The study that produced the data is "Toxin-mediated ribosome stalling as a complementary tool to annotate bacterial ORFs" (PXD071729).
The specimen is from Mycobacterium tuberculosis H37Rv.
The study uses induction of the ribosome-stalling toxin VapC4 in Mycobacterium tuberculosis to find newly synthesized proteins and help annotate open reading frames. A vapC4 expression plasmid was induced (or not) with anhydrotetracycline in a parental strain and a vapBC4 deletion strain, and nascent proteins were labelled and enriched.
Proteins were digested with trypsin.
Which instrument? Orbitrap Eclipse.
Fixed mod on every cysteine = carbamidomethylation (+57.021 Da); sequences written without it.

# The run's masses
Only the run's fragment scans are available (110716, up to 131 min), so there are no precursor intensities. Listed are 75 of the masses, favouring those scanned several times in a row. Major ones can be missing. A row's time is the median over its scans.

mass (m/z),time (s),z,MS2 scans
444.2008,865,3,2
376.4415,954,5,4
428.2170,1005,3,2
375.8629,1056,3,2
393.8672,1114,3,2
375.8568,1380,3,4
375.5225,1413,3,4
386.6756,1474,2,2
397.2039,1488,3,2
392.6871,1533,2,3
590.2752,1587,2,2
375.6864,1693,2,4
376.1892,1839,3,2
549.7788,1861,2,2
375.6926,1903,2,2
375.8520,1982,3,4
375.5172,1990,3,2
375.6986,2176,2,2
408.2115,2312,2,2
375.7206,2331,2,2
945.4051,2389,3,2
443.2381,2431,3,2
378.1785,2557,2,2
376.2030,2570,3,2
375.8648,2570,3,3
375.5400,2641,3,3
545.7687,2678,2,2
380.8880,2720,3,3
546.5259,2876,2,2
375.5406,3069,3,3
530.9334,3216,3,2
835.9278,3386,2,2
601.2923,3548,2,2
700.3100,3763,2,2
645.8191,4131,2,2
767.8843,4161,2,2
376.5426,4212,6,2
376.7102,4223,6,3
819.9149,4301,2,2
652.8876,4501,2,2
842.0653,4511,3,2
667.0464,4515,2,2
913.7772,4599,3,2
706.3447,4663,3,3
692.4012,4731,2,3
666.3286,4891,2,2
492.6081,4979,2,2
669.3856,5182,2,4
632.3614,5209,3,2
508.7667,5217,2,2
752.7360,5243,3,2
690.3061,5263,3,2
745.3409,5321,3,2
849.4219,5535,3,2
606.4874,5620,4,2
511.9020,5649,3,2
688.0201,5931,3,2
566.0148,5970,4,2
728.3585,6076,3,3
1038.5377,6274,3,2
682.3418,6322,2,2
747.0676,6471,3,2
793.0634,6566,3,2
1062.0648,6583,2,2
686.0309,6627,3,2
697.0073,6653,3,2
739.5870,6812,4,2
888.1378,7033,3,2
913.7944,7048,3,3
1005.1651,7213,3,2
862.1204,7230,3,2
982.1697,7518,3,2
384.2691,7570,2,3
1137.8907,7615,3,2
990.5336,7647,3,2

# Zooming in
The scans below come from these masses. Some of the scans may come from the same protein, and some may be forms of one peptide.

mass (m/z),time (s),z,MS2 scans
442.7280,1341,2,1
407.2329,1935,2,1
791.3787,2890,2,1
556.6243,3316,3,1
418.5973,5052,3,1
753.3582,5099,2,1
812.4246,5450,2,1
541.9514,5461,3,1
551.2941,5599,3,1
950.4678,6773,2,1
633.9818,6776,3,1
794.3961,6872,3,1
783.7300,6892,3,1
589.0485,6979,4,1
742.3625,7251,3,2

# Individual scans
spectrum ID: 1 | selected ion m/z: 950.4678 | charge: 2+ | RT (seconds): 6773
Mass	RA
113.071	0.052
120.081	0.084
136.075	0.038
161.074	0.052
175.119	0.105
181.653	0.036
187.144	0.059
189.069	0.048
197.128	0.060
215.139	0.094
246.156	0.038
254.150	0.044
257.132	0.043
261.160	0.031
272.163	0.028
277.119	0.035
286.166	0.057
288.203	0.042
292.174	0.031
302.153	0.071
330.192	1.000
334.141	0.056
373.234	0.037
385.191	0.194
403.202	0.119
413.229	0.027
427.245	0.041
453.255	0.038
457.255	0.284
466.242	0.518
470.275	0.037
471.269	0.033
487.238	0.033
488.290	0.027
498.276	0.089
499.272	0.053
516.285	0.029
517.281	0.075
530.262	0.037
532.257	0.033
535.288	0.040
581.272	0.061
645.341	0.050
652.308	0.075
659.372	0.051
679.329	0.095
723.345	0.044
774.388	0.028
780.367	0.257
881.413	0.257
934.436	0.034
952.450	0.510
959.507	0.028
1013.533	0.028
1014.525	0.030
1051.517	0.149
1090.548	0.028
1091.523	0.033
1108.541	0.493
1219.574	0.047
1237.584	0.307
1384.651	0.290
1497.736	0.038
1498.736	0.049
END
Proposed peptides:
1. GMLTLFEGVATGAADGYAR | 0.99
Protein: Putative acetolactate synthase large subunit IlvX (ilvX, O53554)
What each peak is: 175.119 = y1, 246.156 = y2, 466.242 = y4, 581.272 = y5, 652.308 = y6, 723.345 = y7, 780.367 = y8, 881.413 = y9, 952.450 = y10, 1051.517 = y11, 1108.541 = y12, 1237.584 = y13, 1384.651 = y14, 1497.736 = y15, 189.069 = b2, 302.153 = b3, 403.202 = b4, 516.285 = b5, 934.436 = y10-H2O, 1091.523 = y12-NH3, 1219.574 = y13-H2O, 385.191 = b4-H2O, 498.276 = b5-H2O, 645.341 = b6-H2O, 774.388 = b7-H2O, 161.074 = a2, 488.290 = a5, 187.144 = int(LT-CO), 197.128 = int(LT-H2O), 215.139 = int(LT), 254.150 = int(VAT-H2O), 261.160 = int(LF), 272.163 = int(VAT), 277.119 = int(FE), 334.141 = int(FEG), 120.081 = immonium F, 136.075 = immonium Y, 1498.736 = y15 isotope

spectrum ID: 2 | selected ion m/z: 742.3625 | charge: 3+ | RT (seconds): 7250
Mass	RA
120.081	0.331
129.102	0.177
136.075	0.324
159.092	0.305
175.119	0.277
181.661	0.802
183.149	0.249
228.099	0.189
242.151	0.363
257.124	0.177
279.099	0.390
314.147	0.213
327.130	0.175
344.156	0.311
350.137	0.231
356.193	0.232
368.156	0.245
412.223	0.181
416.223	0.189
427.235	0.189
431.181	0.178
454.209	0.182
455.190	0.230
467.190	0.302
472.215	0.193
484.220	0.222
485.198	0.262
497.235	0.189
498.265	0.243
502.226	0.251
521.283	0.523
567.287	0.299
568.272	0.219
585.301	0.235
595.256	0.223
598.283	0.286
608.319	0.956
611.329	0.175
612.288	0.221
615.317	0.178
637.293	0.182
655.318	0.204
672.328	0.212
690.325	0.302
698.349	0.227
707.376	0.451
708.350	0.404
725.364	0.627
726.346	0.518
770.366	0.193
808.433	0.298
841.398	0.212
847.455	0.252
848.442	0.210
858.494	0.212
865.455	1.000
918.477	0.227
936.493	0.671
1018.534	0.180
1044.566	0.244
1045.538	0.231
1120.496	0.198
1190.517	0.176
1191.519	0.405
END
Proposed peptides:
1. YDAPLESDIDAVAGTVSGW(kyn)VR | 0.85
Protein: Putative acetolactate synthase large subunit IlvX (ilvX, O53554)
What each peak is: 175.119 = y1, 521.283 = y4, 608.319 = y5, 707.376 = y6, 808.433 = y7, 865.455 = y8, 936.493 = y9, 725.364 = y14 2+, 279.099 = b2, 350.137 = b3, 1190.517 = b11, 847.455 = y8-H2O, 848.442 = y8-NH3, 918.477 = y9-H2O, 1018.534 = y10-NH3, 242.151 = int(AVA), 431.181 = int(SDID), 136.075 = immonium Y, 159.092 = immonium W

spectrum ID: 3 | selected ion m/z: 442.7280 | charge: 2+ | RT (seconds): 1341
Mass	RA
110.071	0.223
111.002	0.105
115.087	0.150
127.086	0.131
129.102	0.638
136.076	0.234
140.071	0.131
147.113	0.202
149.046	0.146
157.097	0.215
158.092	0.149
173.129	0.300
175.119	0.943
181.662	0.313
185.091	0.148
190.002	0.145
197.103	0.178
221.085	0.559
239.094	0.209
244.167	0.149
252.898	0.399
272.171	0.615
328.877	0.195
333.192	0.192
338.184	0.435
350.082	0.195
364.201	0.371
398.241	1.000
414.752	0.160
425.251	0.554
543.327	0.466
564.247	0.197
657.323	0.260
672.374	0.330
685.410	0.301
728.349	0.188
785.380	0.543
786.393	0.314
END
Proposed peptides:
1. VGAGSDPGPK | 0.99
Protein: Putative acetolactate synthase large subunit IlvX (ilvX, O53554)
What each peak is: 147.113 = y1, 244.167 = y2, 398.241 = y4, 657.323 = y7, 728.349 = y8, 785.380 = y9, 157.097 = b2, 129.102 = a2

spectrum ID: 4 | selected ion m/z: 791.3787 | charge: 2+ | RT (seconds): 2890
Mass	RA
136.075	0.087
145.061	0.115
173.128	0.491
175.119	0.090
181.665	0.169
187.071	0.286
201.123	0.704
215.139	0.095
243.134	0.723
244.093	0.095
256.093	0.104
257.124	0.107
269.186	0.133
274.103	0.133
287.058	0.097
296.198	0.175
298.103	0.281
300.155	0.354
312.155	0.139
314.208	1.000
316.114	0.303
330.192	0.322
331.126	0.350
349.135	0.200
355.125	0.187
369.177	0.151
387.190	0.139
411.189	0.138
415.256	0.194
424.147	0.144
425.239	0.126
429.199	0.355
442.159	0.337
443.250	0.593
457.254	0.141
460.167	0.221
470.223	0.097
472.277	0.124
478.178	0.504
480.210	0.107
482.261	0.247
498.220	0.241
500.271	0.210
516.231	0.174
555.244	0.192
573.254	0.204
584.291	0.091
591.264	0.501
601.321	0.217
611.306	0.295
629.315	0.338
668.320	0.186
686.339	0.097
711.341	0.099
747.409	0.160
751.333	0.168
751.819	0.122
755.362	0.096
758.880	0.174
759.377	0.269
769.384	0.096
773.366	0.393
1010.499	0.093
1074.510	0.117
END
Proposed peptides:
1. QCQFM(ox)PTIGSTVVP at M+1 | 0.30
Protein: Conserved ala-, pro-rich protein (Rv1157c, O06555), if the peptide is right
What each peak is: 215.139 = y2, 314.208 = y3, 415.256 = y4, 296.198 = y3-H2O, 758.880 = precursor-CH4SO 2+, 759.377 = precursor-CH4SO 2+ isotope

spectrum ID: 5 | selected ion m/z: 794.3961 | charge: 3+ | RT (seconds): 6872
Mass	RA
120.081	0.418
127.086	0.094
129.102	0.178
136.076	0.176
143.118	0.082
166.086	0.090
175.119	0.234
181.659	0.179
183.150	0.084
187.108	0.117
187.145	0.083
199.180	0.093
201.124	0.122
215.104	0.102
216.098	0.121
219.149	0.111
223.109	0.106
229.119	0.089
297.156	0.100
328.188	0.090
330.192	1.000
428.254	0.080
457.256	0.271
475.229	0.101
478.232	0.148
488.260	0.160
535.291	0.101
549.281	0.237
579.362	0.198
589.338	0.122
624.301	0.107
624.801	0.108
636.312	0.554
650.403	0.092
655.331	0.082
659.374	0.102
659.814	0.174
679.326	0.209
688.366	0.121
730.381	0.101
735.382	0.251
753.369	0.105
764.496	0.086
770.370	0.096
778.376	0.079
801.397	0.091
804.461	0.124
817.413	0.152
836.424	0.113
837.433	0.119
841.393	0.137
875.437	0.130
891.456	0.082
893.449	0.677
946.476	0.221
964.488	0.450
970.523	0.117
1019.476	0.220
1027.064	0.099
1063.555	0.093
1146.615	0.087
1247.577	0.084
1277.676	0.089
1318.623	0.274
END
Proposed peptides:
1. KYDAPLESDIDAVAGTVSGW(diox)VR | 0.85
Protein: Putative acetolactate synthase large subunit IlvX (ilvX, O53554)
What each peak is: 175.119 = y1, 549.281 = y4, 636.312 = y5, 735.382 = y6, 836.424 = y7, 893.449 = y8, 964.488 = y9, 1063.555 = y10, 478.232 = b4, 688.366 = b6, 817.413 = b7, 1019.476 = b9, 1247.577 = b11, 624.301 = b11 2+, 1318.623 = b12, 659.814 = b12 2+, 475.229 = y3-NH3, 875.437 = y8-H2O, 946.476 = y9-H2O, 187.108 = int(VS), 201.124 = int(TV), 229.119 = int(DI), 655.331 = int(PLESDI), 136.076 = immonium Y, 624.801 = b11 2+ isotope, 837.433 = y7 isotope

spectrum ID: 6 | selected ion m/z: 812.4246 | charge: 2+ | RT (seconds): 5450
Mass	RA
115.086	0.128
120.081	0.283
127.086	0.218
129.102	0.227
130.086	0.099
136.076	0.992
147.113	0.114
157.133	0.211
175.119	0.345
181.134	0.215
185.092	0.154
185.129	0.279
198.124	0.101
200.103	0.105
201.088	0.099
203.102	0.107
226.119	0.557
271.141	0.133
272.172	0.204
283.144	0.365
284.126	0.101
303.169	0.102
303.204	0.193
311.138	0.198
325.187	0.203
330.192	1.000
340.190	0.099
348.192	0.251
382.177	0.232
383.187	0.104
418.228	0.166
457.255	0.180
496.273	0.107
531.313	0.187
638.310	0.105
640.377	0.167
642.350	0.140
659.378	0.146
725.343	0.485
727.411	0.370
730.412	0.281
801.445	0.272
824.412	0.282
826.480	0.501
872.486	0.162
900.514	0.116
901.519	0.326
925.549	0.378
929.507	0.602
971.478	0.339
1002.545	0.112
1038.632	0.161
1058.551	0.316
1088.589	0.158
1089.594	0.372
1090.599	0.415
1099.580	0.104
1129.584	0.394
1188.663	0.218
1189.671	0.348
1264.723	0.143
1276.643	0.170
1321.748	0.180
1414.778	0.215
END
Proposed peptides:
1. LAYFAEGAAAQLDGVK | 0.99
Protein: Putative acetolactate synthase large subunit IlvX (ilvX, O53554)
What each peak is: 147.113 = y1, 303.204 = y3, 418.228 = y4, 531.313 = y5, 659.378 = y6, 730.412 = y7, 801.445 = y8, 872.486 = y9, 929.507 = y10, 1058.551 = y11, 1129.584 = y12, 1276.643 = y13, 185.129 = b2, 348.192 = b3, 129.102 = y1-H2O, 130.086 = y1-NH3, 642.350 = y6-NH3, 157.133 = a2, 200.103 = int(GAA), 271.141 = int(AAQ), 382.177 = int(AYF), 120.081 = immonium F, 136.076 = immonium Y

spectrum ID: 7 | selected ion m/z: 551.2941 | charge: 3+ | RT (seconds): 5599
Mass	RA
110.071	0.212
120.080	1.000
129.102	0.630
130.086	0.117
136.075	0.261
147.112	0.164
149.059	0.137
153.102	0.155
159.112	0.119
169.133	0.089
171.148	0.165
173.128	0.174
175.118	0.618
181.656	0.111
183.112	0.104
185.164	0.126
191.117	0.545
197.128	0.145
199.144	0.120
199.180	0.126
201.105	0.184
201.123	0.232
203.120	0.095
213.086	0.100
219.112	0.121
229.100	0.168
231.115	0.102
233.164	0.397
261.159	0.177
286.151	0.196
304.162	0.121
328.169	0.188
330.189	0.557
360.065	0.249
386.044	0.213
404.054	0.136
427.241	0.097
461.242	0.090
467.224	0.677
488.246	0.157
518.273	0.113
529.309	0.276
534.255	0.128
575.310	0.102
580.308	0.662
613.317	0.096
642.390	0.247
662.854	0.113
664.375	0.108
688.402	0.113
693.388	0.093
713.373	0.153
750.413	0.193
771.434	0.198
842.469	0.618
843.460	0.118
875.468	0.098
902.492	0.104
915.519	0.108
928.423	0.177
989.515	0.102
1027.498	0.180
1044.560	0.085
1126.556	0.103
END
Proposed peptides:
1. VPMVVVVGDHATYHK | 0.90
Protein: Putative acetolactate synthase large subunit IlvX (ilvX, O53554)
What each peak is: 147.112 = y1, 928.423 = y8, 1027.498 = y9, 1126.556 = y10, 613.317 = y11 2+, 662.854 = y12 2+, 197.128 = b2, 328.169 = b3, 427.241 = b4, 129.102 = y1-H2O, 130.086 = y1-NH3, 169.133 = a2, 110.071 = immonium H, 136.075 = immonium Y

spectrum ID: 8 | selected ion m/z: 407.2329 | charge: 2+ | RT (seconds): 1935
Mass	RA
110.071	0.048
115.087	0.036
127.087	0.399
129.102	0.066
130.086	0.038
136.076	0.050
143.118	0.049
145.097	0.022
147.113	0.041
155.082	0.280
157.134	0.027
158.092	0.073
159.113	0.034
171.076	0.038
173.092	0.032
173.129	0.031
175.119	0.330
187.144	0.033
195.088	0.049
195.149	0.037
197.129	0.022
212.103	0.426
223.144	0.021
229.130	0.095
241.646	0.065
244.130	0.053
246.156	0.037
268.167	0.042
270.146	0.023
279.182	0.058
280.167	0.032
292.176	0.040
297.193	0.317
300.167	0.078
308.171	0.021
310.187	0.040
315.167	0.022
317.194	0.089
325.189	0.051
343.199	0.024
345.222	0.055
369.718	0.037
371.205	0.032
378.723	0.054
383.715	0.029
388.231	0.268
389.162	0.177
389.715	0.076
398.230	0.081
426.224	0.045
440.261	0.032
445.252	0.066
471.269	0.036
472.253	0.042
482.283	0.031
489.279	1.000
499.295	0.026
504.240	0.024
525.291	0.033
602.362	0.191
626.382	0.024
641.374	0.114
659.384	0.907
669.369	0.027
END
Proposed peptides:
1. GPGLTAAAR | 0.99
Protein: Putative acetolactate synthase large subunit IlvX (ilvX, O53554)
What each peak is: 175.119 = y1, 246.156 = y2, 317.194 = y3, 388.231 = y4, 489.279 = y5, 602.362 = y6, 659.384 = y7, 378.723 = y8 2+, 155.082 = b2, 212.103 = b3, 325.189 = b4, 158.092 = y1-NH3, 229.130 = y2-NH3, 300.167 = y3-NH3, 371.205 = y4-NH3, 471.269 = y5-H2O, 472.253 = y5-NH3, 641.374 = y7-H2O, 369.718 = y8-H2O 2+, 127.087 = a2, 297.193 = a4, 398.230 = precursor-H2O 2+, 145.097 = int(TA-CO), 173.092 = int(TA), 244.130 = int(TAA), 268.167 = int(PGL), 315.167 = int(TAAA), 343.199 = int(GLTA)

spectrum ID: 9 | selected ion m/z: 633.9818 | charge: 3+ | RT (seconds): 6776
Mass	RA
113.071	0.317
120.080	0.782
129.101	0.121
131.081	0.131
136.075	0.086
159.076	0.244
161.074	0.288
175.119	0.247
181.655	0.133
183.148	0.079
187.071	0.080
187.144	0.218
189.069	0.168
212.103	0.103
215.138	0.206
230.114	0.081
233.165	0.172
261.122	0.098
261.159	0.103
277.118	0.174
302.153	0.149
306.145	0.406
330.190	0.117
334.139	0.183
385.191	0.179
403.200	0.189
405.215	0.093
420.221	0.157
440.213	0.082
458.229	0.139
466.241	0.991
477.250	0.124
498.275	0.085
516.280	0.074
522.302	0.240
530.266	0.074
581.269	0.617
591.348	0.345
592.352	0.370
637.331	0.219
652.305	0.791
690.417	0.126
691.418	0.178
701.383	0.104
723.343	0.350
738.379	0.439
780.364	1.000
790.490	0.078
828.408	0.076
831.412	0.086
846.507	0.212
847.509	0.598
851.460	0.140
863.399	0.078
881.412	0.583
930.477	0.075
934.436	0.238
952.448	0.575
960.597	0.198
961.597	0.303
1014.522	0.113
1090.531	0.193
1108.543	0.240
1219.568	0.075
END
The same neutral mass as scan 1, in a different charge state and at about the same time. Shared peaks include scan 1's y4, y5, y6, y7, y8, y9, y10 and y12.
Proposed peptides:
1. GMLTLFEGVATGAADGYAR | 0.99
Protein: Putative acetolactate synthase large subunit IlvX (ilvX, O53554)
What each peak is: 175.119 = y1, 466.241 = y4, 581.269 = y5, 652.305 = y6, 723.343 = y7, 780.364 = y8, 881.412 = y9, 952.448 = y10, 1108.543 = y12, 189.069 = b2, 302.153 = b3, 403.200 = b4, 516.280 = b5, 863.399 = y9-H2O, 934.436 = y10-H2O, 1090.531 = y12-H2O, 1219.568 = y13-H2O, 385.191 = b4-H2O, 498.275 = b5-H2O, 831.412 = b8-H2O, 930.477 = b9-H2O, 161.074 = a2, 131.081 = int(TG-CO), 159.076 = int(TG), 187.071 = int(EG), 187.144 = int(LT-CO), 212.103 = int(ATG-H2O), 215.138 = int(LT), 230.114 = int(ATG), 233.165 = int(LF-CO), 261.159 = int(LF), 277.118 = int(FE), 334.139 = int(FEG), 120.080 = immonium F, 136.075 = immonium Y

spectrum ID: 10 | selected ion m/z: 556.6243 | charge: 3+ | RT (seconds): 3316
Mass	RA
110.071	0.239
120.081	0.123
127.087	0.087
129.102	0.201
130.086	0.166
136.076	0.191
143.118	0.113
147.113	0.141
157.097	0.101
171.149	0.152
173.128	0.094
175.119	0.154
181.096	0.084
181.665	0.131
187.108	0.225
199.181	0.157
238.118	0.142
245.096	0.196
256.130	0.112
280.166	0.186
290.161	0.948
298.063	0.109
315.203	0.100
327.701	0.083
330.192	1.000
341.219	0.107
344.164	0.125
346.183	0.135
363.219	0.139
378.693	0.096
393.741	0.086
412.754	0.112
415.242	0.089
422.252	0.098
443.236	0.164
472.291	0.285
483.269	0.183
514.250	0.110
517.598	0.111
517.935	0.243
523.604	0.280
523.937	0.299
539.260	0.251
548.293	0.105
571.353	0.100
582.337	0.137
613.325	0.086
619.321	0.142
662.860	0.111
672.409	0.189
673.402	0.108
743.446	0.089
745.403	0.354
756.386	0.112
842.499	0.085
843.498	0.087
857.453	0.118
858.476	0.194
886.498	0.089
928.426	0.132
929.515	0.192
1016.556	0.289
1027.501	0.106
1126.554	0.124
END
Compared with scan 7, the neutral mass is about 15.99 Da heavier. The peaks in common include scan 7's y1, y8, y9, y10, y11 2+ and y12 2+. Shifted by that mass: scan 7's b3 to 344.164, b4 to 443.236.
Proposed peptides:
1. VPM(ox)VVVVGDHATYHK | 0.99
Protein: Putative acetolactate synthase large subunit IlvX (ilvX, O53554)
What each peak is: 147.113 = y1, 548.293 = y4, 619.321 = y5, 756.386 = y6, 378.693 = y6 2+, 928.426 = y8, 1027.501 = y9, 514.250 = y9 2+, 1126.554 = y10, 613.325 = y11 2+, 662.860 = y12 2+, 523.604 = y14 3+, 344.164 = b3, 443.236 = b4, 129.102 = y1-H2O, 130.086 = y1-NH3, 280.166 = b3-CH4SO, 110.071 = immonium H, 136.076 = immonium Y, 523.937 = y14 3+ isotope

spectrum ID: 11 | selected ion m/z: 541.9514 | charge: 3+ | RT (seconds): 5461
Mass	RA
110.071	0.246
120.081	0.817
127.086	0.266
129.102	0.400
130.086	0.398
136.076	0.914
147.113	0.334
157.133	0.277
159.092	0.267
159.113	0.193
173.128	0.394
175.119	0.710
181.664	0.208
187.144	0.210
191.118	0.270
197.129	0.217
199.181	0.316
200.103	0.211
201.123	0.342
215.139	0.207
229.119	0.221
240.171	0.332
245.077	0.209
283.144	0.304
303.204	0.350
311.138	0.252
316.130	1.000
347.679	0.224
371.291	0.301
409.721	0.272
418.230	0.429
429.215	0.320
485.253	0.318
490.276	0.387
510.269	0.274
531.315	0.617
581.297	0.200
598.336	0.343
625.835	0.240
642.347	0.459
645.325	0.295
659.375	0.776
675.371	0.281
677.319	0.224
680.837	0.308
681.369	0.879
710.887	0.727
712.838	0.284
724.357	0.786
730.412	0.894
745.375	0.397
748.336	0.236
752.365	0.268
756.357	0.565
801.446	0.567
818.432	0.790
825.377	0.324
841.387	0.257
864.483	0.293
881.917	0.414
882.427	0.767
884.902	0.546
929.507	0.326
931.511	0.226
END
Same neutral mass as scan 6, at another charge and at about the same time. The peaks in common include that scan's y1, y3, y4, y5, y6, y7, y8 and y10.
Proposed peptides:
1. LAYFAEGAAAQLDGVK | 0.99
Protein: Putative acetolactate synthase large subunit IlvX (ilvX, O53554)
What each peak is: 147.113 = y1, 303.204 = y3, 418.230 = y4, 531.315 = y5, 659.375 = y6, 730.412 = y7, 801.446 = y8, 929.507 = y10, 752.365 = b7, 129.102 = y1-H2O, 130.086 = y1-NH3, 642.347 = y6-NH3, 157.133 = a2, 200.103 = int(GAA), 120.081 = immonium F, 136.076 = immonium Y
Further peaks fit a co-eluting peptide: ISADENLHM(ox)IFYR [z=3] - 175.119 = y1, 201.123 = b2, 485.253 = y3, 598.336 = y4, 745.375 = y5, 882.427 = y6

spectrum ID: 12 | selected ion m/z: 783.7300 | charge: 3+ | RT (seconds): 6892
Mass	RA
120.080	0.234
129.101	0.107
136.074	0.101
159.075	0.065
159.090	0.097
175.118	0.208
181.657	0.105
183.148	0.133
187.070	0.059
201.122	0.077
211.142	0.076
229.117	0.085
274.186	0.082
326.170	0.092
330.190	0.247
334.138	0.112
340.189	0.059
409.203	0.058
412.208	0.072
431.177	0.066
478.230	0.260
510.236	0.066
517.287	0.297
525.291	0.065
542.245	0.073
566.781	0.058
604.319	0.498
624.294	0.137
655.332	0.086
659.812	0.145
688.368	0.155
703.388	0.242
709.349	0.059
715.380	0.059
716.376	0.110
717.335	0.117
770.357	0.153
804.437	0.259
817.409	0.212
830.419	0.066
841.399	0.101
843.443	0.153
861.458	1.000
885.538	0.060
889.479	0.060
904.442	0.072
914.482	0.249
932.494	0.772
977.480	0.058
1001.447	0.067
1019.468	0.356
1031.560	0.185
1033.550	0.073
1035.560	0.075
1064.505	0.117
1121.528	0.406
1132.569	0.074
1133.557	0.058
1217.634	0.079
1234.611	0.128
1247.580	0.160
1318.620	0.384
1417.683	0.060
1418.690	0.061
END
Against scan 5, the neutral mass is about 32.00 Da lighter. Shared peaks include that scan's b6, b7, b9, b11, b11 2+, b12, b12 2+ and y1. Moved by the same mass: scan 5's y4 to 517.287, y5 to 604.319, y6 to 703.388, y7 to 804.437, y8 to 861.458.
Proposed peptides:
1. KYDAPLESDIDAVAGTVSGWVR | 0.99
Protein: Putative acetolactate synthase large subunit IlvX (ilvX, O53554)
What each peak is: 175.118 = y1, 274.186 = y2, 517.287 = y4, 604.319 = y5, 703.388 = y6, 804.437 = y7, 861.458 = y8, 932.494 = y9, 1031.560 = y10, 1217.634 = y12, 478.230 = b4, 688.368 = b6, 817.409 = b7, 409.203 = b7 2+, 904.442 = b8, 1019.468 = b9, 510.236 = b9 2+, 566.781 = b10 2+, 1247.580 = b11, 624.294 = b11 2+, 1318.620 = b12, 659.812 = b12 2+, 1417.683 = b13, 709.349 = b13 2+, 843.443 = y8-H2O, 914.482 = y9-H2O, 159.075 = int(GT), 183.148 = int(PL-CO), 187.070 = int(DA), 201.122 = int(TV), 211.142 = int(PL), 229.117 = int(DI), 340.189 = int(PLE), 431.177 = int(SDID), 542.245 = int(PLESD), 655.332 = int(PLESDI), 136.074 = immonium Y, 159.090 = immonium W, 1418.690 = b13 isotope

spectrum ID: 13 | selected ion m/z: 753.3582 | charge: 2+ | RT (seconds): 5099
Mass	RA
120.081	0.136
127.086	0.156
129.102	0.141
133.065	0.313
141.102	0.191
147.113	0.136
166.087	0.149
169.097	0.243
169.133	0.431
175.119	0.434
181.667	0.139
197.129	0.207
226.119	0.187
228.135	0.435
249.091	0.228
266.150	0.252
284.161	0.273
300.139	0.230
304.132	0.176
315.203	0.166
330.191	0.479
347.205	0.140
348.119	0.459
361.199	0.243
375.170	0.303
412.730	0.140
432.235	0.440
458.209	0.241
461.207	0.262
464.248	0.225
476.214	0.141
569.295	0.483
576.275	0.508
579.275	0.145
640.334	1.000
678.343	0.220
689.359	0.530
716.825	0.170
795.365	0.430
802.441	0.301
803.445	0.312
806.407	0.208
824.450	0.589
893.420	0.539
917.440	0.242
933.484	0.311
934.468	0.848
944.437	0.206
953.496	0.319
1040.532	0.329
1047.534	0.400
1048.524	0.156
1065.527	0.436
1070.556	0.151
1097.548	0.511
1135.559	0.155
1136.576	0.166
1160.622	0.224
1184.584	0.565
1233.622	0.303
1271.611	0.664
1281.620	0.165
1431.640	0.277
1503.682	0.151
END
Proposed peptides:
1. SGEPAMMLIGGDATR | 0.90
Protein: Putative acetolactate synthase large subunit IlvX (ilvX, O53554)
What each peak is: 175.119 = y1, 347.205 = y3, 576.275 = y6, 689.359 = y7, 802.441 = y8, 933.484 = y9, 1135.559 = y11, 803.445 = y8 isotope
Further peaks fit a co-eluting peptide: AGVM(ox)TPVSACSSGSEAIAHAWR [z=3] - 228.135 = b3, 361.199 = y2, 375.170 = b4, 432.235 = y3, 569.295 = y4, 640.334 = y5, 824.450 = y7, 953.496 = y8, 1040.532 = y9, 1097.548 = y10, 1184.584 = y11, 1271.611 = y12, 1431.640 = y13

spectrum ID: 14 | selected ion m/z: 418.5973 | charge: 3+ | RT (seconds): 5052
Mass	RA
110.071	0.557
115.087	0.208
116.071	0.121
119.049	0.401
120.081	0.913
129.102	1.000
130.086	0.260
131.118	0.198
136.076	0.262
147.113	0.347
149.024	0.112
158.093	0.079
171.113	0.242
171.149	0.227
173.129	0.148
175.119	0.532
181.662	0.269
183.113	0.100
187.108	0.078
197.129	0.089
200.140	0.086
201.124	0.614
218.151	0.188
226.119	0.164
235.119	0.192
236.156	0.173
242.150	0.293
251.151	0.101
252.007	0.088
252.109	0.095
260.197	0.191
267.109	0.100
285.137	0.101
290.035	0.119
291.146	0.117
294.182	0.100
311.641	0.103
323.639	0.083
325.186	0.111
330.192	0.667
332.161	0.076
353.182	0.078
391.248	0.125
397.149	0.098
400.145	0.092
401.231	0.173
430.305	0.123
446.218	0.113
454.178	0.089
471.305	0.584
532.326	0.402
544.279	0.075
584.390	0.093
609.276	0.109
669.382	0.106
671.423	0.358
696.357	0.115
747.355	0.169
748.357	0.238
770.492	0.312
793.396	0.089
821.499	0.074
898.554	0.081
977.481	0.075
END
Proposed peptides: none found

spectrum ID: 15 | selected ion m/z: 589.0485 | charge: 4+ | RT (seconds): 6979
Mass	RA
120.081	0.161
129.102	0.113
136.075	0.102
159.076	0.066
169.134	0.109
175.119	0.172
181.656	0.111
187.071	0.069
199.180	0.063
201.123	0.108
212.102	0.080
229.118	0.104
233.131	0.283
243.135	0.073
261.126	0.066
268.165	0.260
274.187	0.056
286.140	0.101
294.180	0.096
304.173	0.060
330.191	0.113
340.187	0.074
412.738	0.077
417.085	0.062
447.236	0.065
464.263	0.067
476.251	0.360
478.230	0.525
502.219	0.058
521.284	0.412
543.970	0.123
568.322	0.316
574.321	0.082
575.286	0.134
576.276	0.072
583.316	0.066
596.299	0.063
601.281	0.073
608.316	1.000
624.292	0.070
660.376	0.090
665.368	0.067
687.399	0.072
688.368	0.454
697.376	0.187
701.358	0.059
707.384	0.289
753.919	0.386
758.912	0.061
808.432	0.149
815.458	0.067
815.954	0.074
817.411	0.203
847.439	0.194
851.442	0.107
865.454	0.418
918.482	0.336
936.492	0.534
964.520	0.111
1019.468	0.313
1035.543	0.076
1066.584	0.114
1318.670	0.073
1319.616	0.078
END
Relative to scan 12, this peptide measures about 4.00 Da heavier. Shared peaks include scan 12's b4, b6, b7, b9, b11 2+, y1 and y2. Shifted by that mass: scan 12's y4 to 521.284, y5 to 608.316, y6 to 707.384, y7 to 808.432, y8 to 865.454.
Proposed peptides:
1. KYDAPLESDIDAVAGTVSGW(kyn)VR | 0.90
Protein: Putative acetolactate synthase large subunit IlvX (ilvX, O53554)
What each peak is: 175.119 = y1, 274.187 = y2, 464.263 = y3, 521.284 = y4, 608.316 = y5, 707.384 = y6, 808.432 = y7, 865.454 = y8, 936.492 = y9, 478.230 = b4, 575.286 = b5, 688.368 = b6, 817.411 = b7, 1019.468 = b9, 624.292 = b11 2+, 447.236 = y3-NH3, 847.439 = y8-H2O, 918.482 = y9-H2O, 660.376 = a6, 159.076 = int(GT), 187.071 = int(DA), 201.123 = int(TV), 229.118 = int(DI), 243.135 = int(LE), 286.140 = int(DAV), 340.187 = int(PLE), 136.075 = immonium Y

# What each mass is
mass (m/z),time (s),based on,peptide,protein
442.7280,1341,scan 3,VGAGSDPGPK,ilvX
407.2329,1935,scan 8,GPGLTAAAR,ilvX
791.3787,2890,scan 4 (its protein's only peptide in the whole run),QCQFM(ox)PTIGSTVVP at M+1 (only a guess),"Conserved ala-, pro-rich protein (O06555), if the peptide is right (rests on one peptide)"
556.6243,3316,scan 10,VPM(ox)VVVVGDHATYHK,ilvX
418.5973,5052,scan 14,no label,-
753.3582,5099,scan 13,SGEPAMMLIGGDATR,ilvX
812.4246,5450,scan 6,LAYFAEGAAAQLDGVK,ilvX
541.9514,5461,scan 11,LAYFAEGAAAQLDGVK,ilvX
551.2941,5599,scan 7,VPMVVVVGDHATYHK,ilvX
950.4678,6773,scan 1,GMLTLFEGVATGAADGYAR,ilvX
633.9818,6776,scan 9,GMLTLFEGVATGAADGYAR,ilvX
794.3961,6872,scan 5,KYDAPLESDIDAVAGTVSGW(diox)VR,ilvX
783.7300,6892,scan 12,KYDAPLESDIDAVAGTVSGWVR,ilvX
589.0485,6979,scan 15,KYDAPLESDIDAVAGTVSGW(kyn)VR,ilvX
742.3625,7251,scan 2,YDAPLESDIDAVAGTVSGW(kyn)VR,ilvX

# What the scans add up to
- Scans 1, 2, 3, 5, 6, 7, 8, 9, 10, 11, 12, 13 and 15: 8 peptides of Putative acetolactate synthase large subunit IlvX (ilvX, O53554). These scans cover residues 42-60, 91-127, 193-216, 246-261 and 447-456 of its 515 residues.